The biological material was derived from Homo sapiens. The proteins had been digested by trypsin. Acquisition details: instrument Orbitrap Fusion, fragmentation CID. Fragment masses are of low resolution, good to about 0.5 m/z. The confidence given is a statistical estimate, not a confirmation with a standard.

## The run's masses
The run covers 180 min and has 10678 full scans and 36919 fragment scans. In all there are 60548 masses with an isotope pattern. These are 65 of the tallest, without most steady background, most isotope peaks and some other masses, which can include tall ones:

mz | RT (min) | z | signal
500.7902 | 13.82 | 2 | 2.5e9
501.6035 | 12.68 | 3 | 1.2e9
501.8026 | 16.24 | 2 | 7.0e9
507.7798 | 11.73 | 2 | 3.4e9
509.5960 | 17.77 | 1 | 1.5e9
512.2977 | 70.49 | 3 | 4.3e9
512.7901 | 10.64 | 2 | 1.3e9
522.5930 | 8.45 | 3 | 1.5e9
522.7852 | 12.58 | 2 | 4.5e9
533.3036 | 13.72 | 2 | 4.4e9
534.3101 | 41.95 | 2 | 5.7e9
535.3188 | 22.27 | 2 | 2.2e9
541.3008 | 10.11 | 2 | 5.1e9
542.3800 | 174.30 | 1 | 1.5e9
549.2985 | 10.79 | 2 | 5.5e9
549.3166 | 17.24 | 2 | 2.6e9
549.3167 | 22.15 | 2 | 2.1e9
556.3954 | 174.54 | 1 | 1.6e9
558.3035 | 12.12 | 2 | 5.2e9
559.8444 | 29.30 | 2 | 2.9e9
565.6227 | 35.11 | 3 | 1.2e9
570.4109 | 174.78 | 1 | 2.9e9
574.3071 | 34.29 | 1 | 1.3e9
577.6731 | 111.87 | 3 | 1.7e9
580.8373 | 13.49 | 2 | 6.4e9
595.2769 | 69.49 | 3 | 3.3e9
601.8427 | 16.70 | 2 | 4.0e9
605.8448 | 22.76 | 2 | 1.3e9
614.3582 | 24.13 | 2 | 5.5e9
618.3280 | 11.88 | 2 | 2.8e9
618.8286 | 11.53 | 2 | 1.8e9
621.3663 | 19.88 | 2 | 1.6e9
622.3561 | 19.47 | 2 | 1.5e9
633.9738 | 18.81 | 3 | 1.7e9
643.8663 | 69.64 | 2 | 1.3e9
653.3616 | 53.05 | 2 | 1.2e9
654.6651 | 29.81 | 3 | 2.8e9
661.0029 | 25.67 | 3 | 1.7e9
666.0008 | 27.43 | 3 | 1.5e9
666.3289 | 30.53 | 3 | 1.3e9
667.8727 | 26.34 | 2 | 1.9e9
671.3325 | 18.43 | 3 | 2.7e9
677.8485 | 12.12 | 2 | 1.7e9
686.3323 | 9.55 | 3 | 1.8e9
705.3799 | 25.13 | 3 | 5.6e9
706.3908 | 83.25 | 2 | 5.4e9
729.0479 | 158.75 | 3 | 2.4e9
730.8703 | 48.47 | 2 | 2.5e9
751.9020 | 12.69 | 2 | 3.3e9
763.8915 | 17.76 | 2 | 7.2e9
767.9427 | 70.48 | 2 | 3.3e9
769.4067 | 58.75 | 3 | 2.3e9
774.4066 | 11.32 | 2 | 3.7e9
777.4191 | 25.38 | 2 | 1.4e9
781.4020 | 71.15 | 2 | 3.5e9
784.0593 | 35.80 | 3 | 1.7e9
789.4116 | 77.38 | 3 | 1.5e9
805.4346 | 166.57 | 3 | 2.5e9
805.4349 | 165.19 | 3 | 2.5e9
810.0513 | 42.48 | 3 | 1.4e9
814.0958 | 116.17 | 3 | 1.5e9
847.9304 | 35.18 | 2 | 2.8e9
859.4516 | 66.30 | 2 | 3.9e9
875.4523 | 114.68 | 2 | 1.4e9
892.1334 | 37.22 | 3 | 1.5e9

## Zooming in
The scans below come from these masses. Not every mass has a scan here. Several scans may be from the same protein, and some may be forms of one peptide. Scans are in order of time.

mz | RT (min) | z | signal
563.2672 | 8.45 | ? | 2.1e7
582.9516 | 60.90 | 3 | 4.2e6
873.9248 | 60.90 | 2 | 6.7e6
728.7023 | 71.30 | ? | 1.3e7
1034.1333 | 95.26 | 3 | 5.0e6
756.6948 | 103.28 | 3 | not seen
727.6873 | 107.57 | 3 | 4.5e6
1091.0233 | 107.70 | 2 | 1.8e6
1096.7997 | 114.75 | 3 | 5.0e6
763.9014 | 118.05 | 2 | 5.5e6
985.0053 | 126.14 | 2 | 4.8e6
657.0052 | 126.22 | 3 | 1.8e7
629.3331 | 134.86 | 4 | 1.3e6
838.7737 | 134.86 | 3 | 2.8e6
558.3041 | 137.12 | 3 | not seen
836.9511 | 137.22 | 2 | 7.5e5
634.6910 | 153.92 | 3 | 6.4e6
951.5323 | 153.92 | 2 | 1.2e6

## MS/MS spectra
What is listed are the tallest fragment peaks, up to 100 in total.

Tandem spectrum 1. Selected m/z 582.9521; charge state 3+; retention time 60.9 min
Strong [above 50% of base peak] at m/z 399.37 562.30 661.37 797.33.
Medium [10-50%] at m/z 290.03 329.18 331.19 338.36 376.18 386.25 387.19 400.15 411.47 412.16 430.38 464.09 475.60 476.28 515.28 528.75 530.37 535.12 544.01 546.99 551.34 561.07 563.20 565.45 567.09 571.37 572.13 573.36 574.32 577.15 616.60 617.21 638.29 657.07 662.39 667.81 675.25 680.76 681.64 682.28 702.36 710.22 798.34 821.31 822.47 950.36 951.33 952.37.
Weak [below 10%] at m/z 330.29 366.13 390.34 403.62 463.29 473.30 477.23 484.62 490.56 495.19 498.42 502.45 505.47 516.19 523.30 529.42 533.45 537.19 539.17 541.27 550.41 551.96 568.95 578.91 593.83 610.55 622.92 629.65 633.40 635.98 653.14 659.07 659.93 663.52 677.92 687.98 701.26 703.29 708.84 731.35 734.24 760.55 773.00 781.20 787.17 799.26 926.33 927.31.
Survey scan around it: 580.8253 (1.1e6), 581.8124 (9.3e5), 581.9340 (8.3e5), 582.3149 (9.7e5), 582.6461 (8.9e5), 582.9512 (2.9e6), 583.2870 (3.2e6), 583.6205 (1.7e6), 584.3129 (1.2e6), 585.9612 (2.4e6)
Top candidate: [+229.1629]-GFGAVC[+57.0215]EPNAEGPGR (near certain, 99%)
Fragment matches: [(329.18, "y3"), (386.25, "y4"), (515.28, "y5"), (797.33, "y8"), (399.37, "y8^2"), (926.33, "y9"), (544.01, "y10^2"), (562.30, "b4"), (661.37, "b5"), (821.31, "b6"), (950.36, "b7"), (617.21, "b10^2"), (681.64, "b11^2"), (473.30, "b3-18"), (463.29, "a3"), (633.40, "a5"), (577.15, "precursor-18^3"), (387.19, "y4+i"), (563.20, "b4+i")]

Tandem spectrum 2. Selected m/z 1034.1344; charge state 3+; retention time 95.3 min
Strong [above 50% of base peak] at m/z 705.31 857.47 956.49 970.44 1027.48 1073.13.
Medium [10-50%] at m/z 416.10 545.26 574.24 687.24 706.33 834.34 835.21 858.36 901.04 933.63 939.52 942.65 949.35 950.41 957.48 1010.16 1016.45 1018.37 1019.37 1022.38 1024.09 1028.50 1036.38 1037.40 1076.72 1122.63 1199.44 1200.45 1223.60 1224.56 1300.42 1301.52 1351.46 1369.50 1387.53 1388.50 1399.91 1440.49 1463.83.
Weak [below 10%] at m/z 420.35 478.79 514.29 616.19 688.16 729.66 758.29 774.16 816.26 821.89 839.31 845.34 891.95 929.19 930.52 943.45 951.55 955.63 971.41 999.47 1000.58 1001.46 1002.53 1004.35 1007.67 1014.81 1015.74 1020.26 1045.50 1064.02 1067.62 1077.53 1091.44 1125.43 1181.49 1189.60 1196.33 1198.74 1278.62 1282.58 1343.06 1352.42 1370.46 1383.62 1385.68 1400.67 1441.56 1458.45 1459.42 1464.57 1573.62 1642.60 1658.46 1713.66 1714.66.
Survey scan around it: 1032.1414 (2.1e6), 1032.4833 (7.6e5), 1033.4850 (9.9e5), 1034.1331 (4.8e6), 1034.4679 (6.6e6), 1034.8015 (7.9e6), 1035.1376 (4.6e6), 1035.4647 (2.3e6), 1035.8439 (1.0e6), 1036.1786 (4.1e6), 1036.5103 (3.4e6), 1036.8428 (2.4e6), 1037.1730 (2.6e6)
Top candidate: [+229.1629]-SPC[+57.0215]PSVVAPVC[+57.0215]GSDASTYSN[+0.9840]EC[+57.0215]ELQR (near certain, 98%)
Fragment matches: [(416.10, "y3"), (545.26, "y4"), (705.31, "y5"), (834.34, "y6"), (949.35, "y7"), (1036.38, "y8"), (1199.44, "y9"), (1300.42, "y10"), (1387.53, "y11"), (1458.45, "y12"), (1573.62, "y13"), (939.52, "y16^2"), (1073.13, "y19^2"), (1122.63, "y20^2"), (574.24, "b3"), (758.29, "b5"), (956.49, "b7"), (1027.48, "b8"), (1223.60, "b10"), (1383.62, "b11"), (1713.66, "b15"), (901.04, "b16^2"), (1076.72, "b19^2"), (1198.74, "b21^2"), (1278.62, "b22^2"), (1343.06, "b23^2"), (1399.91, "b24^2"), (1463.83, "b25^2"), (687.24, "y5-18"), (816.26, "y6-18"), (1018.37, "y8-18"), (1019.37, "y8-17"), (1181.49, "y9-18"), (1282.58, "y10-18"), (1369.50, "y11-18"), (1064.02, "y19-18^2"), (839.31, "b6-18"), (891.95, "b16-18^2"), (942.65, "b17-18^2"), (1024.09, "b18-18^2"), (1067.62, "b19-18^2"), (1189.60, "b21-18^2"), (999.47, "a8"), (857.47, "b15^2 or b6"), (688.16, "y5-18+i"), (706.33, "y5+i"), (835.21, "y6+i"), (950.41, "y7+i"), (957.48, "b7+i"), (1020.26, "y8-17+i"), (1028.50, "b8+i"), (1200.45, "y9+i"), (1224.56, "b10+i"), (1301.52, "y10+i"), (1388.50, "y11+i"), (1459.42, "y12+i"), (1714.66, "b15+i")]

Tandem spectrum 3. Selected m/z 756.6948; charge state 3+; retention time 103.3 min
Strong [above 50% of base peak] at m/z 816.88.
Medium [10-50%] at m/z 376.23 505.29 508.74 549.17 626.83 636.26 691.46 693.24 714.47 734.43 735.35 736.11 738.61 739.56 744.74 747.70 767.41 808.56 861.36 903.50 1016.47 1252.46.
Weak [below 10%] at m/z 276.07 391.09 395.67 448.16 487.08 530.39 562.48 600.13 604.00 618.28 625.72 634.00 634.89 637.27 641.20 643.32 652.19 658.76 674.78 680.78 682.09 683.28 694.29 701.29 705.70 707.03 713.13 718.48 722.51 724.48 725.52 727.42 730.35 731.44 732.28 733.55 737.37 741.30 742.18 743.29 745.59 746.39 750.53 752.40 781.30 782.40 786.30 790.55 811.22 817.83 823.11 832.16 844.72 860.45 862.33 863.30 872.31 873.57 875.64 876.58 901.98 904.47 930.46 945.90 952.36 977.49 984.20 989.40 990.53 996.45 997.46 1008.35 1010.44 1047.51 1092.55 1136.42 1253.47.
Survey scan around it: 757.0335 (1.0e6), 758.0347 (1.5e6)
Top candidate: [+229.1629]-SGFGDPLIC[+57.0215]DNQVSTGDTR (near certain, 99%)
Fragment matches: [(276.07, "y2"), (391.09, "y3"), (448.16, "y4"), (549.17, "y5"), (636.26, "y6"), (735.35, "y7"), (977.49, "y9"), (1092.55, "y10"), (1252.46, "y11"), (626.83, "y11^2"), (693.24, "b5"), (903.50, "b7"), (1016.47, "b8"), (508.74, "b8^2"), (767.41, "b12^2"), (816.88, "b13^2"), (860.45, "b14^2"), (1047.51, "b18^2"), (904.47, "b7+i"), (1253.47, "y11+i")]

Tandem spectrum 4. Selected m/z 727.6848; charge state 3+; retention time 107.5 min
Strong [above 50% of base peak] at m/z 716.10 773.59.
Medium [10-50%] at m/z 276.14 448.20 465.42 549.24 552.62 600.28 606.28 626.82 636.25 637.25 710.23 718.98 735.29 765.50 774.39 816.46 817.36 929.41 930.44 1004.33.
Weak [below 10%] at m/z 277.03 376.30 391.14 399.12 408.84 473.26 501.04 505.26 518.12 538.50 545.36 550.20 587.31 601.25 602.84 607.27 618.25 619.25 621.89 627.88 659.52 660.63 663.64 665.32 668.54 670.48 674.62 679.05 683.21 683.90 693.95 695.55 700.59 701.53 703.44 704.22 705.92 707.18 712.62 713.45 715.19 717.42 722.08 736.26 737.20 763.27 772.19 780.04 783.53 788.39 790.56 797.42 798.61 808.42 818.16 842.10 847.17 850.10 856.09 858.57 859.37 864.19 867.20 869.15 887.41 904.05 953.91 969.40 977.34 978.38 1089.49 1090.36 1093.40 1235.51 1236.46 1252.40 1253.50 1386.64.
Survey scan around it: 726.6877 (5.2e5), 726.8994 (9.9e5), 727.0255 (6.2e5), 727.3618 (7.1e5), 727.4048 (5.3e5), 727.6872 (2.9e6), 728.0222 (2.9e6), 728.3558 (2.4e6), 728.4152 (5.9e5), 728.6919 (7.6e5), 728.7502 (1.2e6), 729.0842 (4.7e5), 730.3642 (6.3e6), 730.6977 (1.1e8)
Relative to scan 3, the neutral mass is about 87.03 Da lighter. The peaks in common include scan 3's y3, y4, y5, y6, y7, y9, y11 and y11^2. Shifted by that mass, divided by the ion's charge: that scan's b5 to 606.28 (b4 here), b7 to 816.46 (b6 here), b8 to 929.41 (b7 here), b8^2 to 465.42 (b7^2 here), b13^2 to 773.59 (b12^2 here).
Top candidate: [+229.1629]-GFGDPLIC[+57.0215]DNQVSTGDTR (near certain, 99%)
Fragment matches: [(276.14, "y2"), (391.14, "y3"), (448.20, "y4"), (549.24, "y5"), (636.25, "y6"), (735.29, "y7"), (977.34, "y9"), (1252.40, "y11"), (626.82, "y11^2"), (606.28, "b4"), (703.44, "b5"), (816.46, "b6"), (929.41, "b7"), (465.42, "b7^2"), (1089.49, "b8"), (773.59, "b12^2"), (1004.33, "b17^2"), (473.26, "b3-18"), (858.57, "b14-18^2"), (887.41, "b15-18^2 or b15-17^2"), (550.20, "y5+i"), (607.27, "b4+i"), (978.38, "y9+i"), (1253.50, "y11+i")]

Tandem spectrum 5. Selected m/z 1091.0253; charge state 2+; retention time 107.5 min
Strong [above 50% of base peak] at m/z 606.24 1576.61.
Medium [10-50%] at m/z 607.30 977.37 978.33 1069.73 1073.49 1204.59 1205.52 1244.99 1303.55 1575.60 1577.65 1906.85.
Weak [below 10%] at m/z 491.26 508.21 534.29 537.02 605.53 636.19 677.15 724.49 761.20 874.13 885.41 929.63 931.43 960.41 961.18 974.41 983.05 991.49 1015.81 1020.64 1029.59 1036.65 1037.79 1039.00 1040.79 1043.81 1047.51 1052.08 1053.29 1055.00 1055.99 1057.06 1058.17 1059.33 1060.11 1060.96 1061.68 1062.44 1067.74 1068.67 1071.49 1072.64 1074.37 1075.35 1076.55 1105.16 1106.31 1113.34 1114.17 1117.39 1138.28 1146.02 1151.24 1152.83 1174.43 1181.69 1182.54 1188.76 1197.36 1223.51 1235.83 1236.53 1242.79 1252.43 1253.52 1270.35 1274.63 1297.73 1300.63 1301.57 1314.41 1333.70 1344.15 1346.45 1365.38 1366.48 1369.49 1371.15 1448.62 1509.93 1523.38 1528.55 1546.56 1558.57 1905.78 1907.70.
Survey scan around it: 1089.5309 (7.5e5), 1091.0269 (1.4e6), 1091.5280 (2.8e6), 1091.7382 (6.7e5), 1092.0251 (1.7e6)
The same neutral mass as scan 4, in a different charge state and at about the same time. The peaks in common include that scan's b4, y6, y9 and y11.
Top candidate: [+229.1629]-GFGDPLIC[+57.0215]DNQVSTGDTR (very likely, 85%); else another sequence or form (long shot, 15%)
Fragment matches: [(636.19, "y6"), (977.37, "y9"), (1252.43, "y11"), (1575.60, "y14"), (491.26, "b3"), (606.24, "b4"), (1204.59, "b9"), (1905.78, "b16"), (960.41, "y9-17"), (1071.49, "b8-18"), (1300.63, "b10-18"), (1301.57, "b10-17"), (1528.55, "b12-17"), (607.30, "b4+i"), (1253.52, "y11+i")]

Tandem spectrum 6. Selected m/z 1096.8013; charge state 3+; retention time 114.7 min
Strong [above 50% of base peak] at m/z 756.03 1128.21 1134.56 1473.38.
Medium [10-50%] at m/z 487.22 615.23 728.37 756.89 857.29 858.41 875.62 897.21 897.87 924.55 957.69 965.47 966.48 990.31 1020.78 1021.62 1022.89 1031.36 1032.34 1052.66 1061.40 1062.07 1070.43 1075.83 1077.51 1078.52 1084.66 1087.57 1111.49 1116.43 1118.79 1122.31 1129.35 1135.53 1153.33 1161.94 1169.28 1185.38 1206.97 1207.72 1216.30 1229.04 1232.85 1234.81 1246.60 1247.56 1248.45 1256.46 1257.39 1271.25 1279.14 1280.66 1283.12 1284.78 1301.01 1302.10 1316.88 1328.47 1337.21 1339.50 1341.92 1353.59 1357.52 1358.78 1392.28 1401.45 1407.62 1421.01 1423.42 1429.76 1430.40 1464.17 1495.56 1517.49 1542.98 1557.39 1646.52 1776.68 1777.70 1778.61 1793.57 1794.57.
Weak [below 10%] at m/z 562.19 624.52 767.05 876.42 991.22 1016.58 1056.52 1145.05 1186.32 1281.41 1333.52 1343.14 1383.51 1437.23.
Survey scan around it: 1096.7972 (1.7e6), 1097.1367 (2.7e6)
Top candidate: [+229.1629]-C[+57.0215]SSDGDNYGATC[+57.0215]EFSC[+57.0215]IGGYELQGSPAR selected as M+1 (very likely, 95%)
Fragment matches: [(487.22, "y5"), (615.23, "y6"), (728.37, "y7"), (857.29, "y8"), (1077.51, "y10"), (1134.56, "y11"), (1247.56, "y12"), (1407.62, "y13"), (1016.58, "y18^2"), (1161.94, "y21^2"), (1185.38, "b9"), (1256.46, "b10"), (1357.52, "b11"), (1517.49, "b12"), (1646.52, "b13"), (1793.57, "b14"), (1020.78, "b16^2"), (1216.30, "b20^2"), (1280.66, "b21^2"), (1337.21, "b22^2"), (1429.76, "b24^2"), (1473.38, "b25^2"), (1557.39, "b27^2"), (1339.50, "b11-18"), (1206.97, "b20-18^2"), (1464.17, "b25-18^2"), (1078.52, "y10+i"), (1135.53, "y11+i"), (1186.32, "b9+i"), (1248.45, "y12+i"), (1257.39, "b10+i"), (1794.57, "b14+i")]

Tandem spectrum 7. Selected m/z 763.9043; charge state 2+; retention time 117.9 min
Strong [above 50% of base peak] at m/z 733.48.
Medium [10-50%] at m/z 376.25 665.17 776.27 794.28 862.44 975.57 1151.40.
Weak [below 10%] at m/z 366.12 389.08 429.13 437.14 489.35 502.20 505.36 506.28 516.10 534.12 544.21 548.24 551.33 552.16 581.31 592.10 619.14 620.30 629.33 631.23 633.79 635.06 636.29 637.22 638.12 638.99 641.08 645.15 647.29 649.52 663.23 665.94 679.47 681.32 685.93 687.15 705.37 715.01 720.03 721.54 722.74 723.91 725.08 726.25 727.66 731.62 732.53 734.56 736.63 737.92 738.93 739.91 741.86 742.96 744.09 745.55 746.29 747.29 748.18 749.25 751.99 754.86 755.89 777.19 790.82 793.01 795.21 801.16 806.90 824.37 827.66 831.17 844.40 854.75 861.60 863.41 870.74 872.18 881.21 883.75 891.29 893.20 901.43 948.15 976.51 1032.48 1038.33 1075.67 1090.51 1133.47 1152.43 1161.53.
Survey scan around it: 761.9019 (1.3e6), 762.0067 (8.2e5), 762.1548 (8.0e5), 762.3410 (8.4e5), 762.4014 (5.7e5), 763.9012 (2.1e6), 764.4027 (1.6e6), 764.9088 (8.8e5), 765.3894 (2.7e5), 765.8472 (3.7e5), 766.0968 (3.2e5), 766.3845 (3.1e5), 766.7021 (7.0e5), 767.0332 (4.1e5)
Top candidate: YSDADIEPFLK[+229.1629] (near certain, 99%)
Fragment matches: [(376.25, "y1"), (489.35, "y2"), (636.29, "y3"), (733.48, "y4"), (862.44, "y5"), (975.57, "y6"), (1090.51, "y7"), (366.12, "b3"), (437.14, "b4"), (552.16, "b5"), (665.17, "b6"), (794.28, "b7"), (1151.40, "b10"), (844.40, "y5-18"), (534.12, "b5-18"), (647.29, "b6-18"), (776.27, "b7-18"), (637.22, "a6"), (754.86, "precursor-18^2"), (734.56, "y4+i"), (777.19, "b7-18+i"), (795.21, "b7+i"), (976.51, "y6+i"), (1152.43, "b10+i")]

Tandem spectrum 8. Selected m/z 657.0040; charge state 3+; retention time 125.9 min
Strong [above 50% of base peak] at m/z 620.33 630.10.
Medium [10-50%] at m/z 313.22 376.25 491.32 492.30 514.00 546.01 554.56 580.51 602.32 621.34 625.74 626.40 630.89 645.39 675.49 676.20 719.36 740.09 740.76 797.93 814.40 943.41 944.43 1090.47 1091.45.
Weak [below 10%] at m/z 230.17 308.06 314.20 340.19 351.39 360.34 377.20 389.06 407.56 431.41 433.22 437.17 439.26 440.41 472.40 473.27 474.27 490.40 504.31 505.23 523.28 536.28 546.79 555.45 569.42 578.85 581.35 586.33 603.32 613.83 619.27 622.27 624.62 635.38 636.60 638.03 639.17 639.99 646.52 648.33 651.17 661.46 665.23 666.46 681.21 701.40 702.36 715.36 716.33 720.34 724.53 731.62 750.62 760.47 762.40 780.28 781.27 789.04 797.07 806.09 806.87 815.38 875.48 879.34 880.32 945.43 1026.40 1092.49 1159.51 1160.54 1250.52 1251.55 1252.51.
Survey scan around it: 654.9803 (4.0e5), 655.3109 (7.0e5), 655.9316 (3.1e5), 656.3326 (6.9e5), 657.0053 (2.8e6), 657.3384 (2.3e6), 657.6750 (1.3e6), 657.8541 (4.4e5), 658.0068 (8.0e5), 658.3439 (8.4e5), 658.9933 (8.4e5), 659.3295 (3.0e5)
Top candidate: [+229.1629]-NLEEVEFC[+57.0215]VEDK[+229.1629] (near certain, 99%)
Fragment matches: [(376.25, "y1"), (491.32, "y2"), (620.33, "y3"), (719.36, "y4"), (879.34, "y5"), (440.41, "y5^2"), (1026.40, "y6"), (514.00, "y6^2"), (586.33, "b3"), (715.36, "b4"), (814.40, "b5"), (943.41, "b6"), (472.40, "b6^2"), (1090.47, "b7"), (546.01, "b7^2"), (1250.52, "b8"), (625.74, "b8^2"), (675.49, "b9^2"), (740.09, "b10^2"), (473.27, "y2-18"), (602.32, "y3-18"), (701.40, "y4-18"), (439.26, "b2-18"), (377.20, "y1+i"), (492.30, "y2+i"), (621.34, "y3+i"), (720.34, "y4+i"), (815.38, "b5+i"), (880.32, "y5+i"), (944.43, "b6+i")]

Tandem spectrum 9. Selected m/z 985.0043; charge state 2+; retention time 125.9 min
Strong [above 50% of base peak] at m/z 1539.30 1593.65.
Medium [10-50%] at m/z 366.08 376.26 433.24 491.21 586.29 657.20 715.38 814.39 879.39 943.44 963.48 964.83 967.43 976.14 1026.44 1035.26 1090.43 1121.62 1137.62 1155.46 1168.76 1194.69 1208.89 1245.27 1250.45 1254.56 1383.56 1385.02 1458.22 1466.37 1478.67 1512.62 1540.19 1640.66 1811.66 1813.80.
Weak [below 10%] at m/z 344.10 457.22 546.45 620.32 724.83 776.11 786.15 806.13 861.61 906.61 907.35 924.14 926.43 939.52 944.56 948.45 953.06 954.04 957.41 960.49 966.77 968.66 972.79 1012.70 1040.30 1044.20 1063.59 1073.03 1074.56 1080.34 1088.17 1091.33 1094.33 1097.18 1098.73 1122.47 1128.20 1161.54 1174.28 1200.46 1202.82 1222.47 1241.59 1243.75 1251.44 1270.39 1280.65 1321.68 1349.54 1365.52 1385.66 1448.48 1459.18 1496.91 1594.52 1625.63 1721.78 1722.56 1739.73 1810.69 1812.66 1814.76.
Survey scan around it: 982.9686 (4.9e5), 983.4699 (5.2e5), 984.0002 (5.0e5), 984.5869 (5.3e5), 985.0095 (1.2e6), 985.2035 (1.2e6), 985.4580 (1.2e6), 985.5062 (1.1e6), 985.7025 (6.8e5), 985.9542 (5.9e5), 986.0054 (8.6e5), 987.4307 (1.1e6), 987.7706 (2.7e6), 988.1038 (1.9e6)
The same neutral mass as scan 8, in a different charge state and at about the same time. The peaks in common include scan 8's b6, b7, b8, y1, y2, y3, y5 and y6.
Top candidate: [+229.1629]-NLEEVEFC[+57.0215]VEDK[+229.1629] (near certain, 99%)
Fragment matches: [(376.26, "y1"), (491.21, "y2"), (620.32, "y3"), (879.39, "y5"), (1026.44, "y6"), (1155.46, "y7"), (1254.56, "y8"), (1383.56, "y9"), (1512.62, "y10"), (1625.63, "y11"), (344.10, "b1"), (457.22, "b2"), (586.29, "b3"), (715.38, "b4"), (814.39, "b5"), (943.44, "b6"), (1090.43, "b7"), (1250.45, "b8"), (1349.54, "b9"), (1478.67, "b10"), (1593.65, "b11"), (1365.52, "y9-18"), (926.43, "b6-17"), (1321.68, "a9"), (976.14, "precursor-18^2"), (944.56, "b6+i"), (1091.33, "b7+i"), (1251.44, "b8+i"), (1594.52, "b11+i")]

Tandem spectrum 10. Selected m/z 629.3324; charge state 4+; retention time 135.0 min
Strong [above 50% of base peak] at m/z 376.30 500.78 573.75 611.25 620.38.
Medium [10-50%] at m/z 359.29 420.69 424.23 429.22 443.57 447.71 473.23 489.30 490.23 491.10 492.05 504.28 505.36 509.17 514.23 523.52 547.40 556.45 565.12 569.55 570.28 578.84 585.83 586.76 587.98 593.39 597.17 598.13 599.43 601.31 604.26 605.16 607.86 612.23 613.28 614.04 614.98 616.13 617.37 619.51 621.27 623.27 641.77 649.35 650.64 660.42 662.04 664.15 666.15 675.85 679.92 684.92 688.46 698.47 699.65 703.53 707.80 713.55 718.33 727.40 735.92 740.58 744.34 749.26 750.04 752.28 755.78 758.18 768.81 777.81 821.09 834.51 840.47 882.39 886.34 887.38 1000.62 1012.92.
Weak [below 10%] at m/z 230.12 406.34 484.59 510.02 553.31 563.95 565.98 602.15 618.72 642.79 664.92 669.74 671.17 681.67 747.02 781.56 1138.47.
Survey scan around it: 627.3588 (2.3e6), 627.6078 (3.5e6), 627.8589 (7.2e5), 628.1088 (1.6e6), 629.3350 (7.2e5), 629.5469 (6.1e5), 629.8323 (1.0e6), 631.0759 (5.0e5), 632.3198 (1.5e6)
Top candidate: ELYLSHNGIEVIEGLENNNK[+229.1629] (near certain, 99%)
Fragment matches: [(376.30, "y1"), (490.23, "y2"), (604.26, "y3"), (718.33, "y4"), (573.75, "y8^2"), (679.92, "y10^2"), (744.34, "y11^2"), (886.34, "y14^2"), (406.34, "b3"), (578.84, "b10^2"), (684.92, "b12^2"), (834.51, "b15^2"), (605.16, "y3+i")]

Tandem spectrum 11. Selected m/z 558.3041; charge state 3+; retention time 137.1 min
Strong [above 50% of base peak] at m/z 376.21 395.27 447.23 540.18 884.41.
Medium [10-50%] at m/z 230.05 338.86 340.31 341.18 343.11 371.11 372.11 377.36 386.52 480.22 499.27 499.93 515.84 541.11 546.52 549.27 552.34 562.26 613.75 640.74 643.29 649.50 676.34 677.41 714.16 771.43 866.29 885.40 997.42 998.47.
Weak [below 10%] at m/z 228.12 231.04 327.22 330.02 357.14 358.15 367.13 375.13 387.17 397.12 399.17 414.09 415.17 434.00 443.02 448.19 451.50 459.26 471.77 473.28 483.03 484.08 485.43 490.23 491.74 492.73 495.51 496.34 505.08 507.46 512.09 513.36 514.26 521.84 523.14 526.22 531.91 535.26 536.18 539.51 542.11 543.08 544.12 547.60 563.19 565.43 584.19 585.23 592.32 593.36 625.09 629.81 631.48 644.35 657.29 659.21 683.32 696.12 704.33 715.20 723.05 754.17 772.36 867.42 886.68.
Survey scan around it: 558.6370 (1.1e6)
Top candidate: EGLDEVAGIINDAK[+229.1629] (near certain, 99%)
Fragment matches: [(376.21, "y1"), (447.23, "y2"), (562.26, "y3"), (676.34, "y4"), (338.86, "y4^2"), (395.27, "y5^2"), (480.22, "y7^2"), (515.84, "y8^2"), (629.81, "y10^2"), (544.12, "b5"), (643.29, "b6"), (714.16, "b7"), (884.41, "b9"), (997.42, "b10"), (499.27, "b10^2"), (613.75, "b12^2"), (649.50, "b13^2"), (397.12, "b4-18"), (771.43, "y5-18 or b8"), (552.34, "precursor-18^3"), (377.36, "y1+i"), (448.19, "y2+i"), (563.19, "y3+i"), (644.35, "b6+i"), (677.41, "y4+i"), (715.20, "b7+i"), (885.40, "b9+i"), (998.47, "b10+i")]

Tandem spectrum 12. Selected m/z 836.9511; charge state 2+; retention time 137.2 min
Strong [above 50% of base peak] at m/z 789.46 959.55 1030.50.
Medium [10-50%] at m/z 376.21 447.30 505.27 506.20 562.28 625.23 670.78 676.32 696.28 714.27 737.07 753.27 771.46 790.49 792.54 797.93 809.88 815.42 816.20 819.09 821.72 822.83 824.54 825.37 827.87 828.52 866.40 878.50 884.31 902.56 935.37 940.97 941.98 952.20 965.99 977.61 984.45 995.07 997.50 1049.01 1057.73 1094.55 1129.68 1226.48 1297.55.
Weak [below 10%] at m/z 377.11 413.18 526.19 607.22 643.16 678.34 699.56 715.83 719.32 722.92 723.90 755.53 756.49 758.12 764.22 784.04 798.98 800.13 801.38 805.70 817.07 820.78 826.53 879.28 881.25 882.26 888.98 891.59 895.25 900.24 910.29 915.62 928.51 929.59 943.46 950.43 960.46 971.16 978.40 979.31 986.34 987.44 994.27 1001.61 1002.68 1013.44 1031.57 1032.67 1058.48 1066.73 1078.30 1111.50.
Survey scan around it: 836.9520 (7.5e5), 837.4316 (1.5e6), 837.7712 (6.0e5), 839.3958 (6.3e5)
Same neutral mass as scan 11, at another charge and at about the same time. Recurring here: that scan's b6, b7, b9, b10, y1, y2, y3 and y4.
Top candidate: EGLDEVAGIINDAK[+229.1629] (near certain, 99%)
Fragment matches: [(376.21, "y1"), (447.30, "y2"), (562.28, "y3"), (676.32, "y4"), (789.46, "y5"), (902.56, "y6"), (959.55, "y7"), (1030.50, "y8"), (1129.68, "y9"), (643.16, "b6"), (714.27, "b7"), (884.31, "b9"), (997.50, "b10"), (1111.50, "b11"), (1226.48, "b12"), (1297.55, "b13"), (526.19, "b5-18"), (625.23, "b6-18"), (696.28, "b7-18"), (753.27, "b8-18"), (866.40, "b9-18"), (1094.55, "b11-17"), (771.46, "y5-18 or b8"), (827.87, "precursor-18^2"), (377.11, "y1+i"), (790.49, "y5+i"), (960.46, "y7+i"), (1031.57, "y8+i")]

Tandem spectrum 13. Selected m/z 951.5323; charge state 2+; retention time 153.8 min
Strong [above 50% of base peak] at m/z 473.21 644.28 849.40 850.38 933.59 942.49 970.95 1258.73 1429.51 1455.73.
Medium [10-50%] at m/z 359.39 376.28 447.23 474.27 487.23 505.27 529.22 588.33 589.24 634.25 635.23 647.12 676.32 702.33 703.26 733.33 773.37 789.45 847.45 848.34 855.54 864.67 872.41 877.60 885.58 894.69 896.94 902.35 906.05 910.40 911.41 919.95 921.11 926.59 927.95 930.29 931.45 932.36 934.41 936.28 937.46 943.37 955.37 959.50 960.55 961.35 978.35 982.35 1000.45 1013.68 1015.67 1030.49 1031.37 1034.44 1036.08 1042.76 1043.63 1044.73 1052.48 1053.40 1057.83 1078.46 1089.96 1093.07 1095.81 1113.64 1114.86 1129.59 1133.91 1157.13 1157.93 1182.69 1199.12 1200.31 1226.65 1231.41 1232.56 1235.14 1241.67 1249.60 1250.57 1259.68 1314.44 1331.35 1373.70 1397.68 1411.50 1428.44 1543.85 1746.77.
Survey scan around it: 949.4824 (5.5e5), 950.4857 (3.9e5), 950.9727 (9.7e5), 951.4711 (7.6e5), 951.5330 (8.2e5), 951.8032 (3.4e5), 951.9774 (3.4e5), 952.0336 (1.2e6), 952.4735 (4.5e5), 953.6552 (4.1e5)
Compared with scan 11, this peptide measures about 229.16 Da heavier. Shared peaks include scan 11's y1, y2 and y4. Shifted by that mass: that scan's b5 to 773.37, b6 to 872.41, b9 to 1113.64, b10 to 1226.65.
Top candidate: [+229.1629]-EGLDEVAGIINDAK[+229.1629] (near certain, 99%)
Fragment matches: [(376.28, "y1"), (447.23, "y2"), (676.32, "y4"), (789.45, "y5"), (902.35, "y6"), (959.50, "y7"), (1030.49, "y8"), (1129.59, "y9"), (1258.73, "y10"), (1373.70, "y11"), (1543.85, "y13"), (529.22, "b3"), (644.28, "b4"), (773.37, "b5"), (872.41, "b6"), (1000.45, "b8"), (1113.64, "b9"), (1226.65, "b10"), (1455.73, "b12"), (1241.67, "y10-17"), (982.35, "b8-18"), (942.49, "precursor-18^2"), (960.55, "y7+i"), (1031.37, "y8+i"), (1259.68, "y10+i")]

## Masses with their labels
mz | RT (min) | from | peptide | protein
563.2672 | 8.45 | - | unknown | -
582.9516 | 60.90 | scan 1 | [+229.1629]-GFGAVC[+57.0215]EPNAEGPGR | AGRN
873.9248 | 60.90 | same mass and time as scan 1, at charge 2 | [+229.1629]-GFGAVC[+57.0215]EPNAEGPGR | AGRN
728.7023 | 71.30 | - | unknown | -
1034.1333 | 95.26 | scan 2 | [+229.1629]-SPC[+57.0215]PSVVAPVC[+57.0215]GSDASTYSN[+0.9840]EC[+57.0215]ELQR | AGRN
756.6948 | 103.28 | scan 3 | [+229.1629]-SGFGDPLIC[+57.0215]DNQVSTGDTR | AGRN
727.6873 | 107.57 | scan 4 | [+229.1629]-GFGDPLIC[+57.0215]DNQVSTGDTR | AGRN
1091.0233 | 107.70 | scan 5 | [+229.1629]-GFGDPLIC[+57.0215]DNQVSTGDTR | AGRN
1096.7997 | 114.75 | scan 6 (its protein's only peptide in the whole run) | [+229.1629]-C[+57.0215]SSDGDNYGATC[+57.0215]EFSC[+57.0215]IGGYELQGSPAR selected as M+1 | SRPX (rests on one peptide)
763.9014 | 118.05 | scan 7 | YSDADIEPFLK[+229.1629] | CKAP5
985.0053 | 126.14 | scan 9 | [+229.1629]-NLEEVEFC[+57.0215]VEDK[+229.1629] | AGRN
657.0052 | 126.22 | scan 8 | [+229.1629]-NLEEVEFC[+57.0215]VEDK[+229.1629] | AGRN
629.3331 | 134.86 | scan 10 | ELYLSHNGIEVIEGLENNNK[+229.1629] | PPP1R7
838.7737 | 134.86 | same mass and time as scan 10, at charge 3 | ELYLSHNGIEVIEGLENNNK[+229.1629] | PPP1R7
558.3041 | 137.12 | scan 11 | EGLDEVAGIINDAK[+229.1629] | CKAP5
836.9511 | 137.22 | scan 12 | EGLDEVAGIINDAK[+229.1629] | CKAP5
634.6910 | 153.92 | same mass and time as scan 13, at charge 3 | [+229.1629]-EGLDEVAGIINDAK[+229.1629] | CKAP5
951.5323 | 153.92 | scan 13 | [+229.1629]-EGLDEVAGIINDAK[+229.1629] | CKAP5

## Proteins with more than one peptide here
- Scans 1, 2, 3, 4, 5, 8 and 9: 5 peptides of Agrin (AGRN, O00468). These scans cover residues 95-113, 145-156, 178-192 and 200-225 of its 2068 residues.
- Scans 7, 11, 12 and 13: 2 peptides of Cytoskeleton-associated protein 5 (CKAP5, Q14008). These scans cover residues 879-892 and 1860-1870 of its 2032 residues.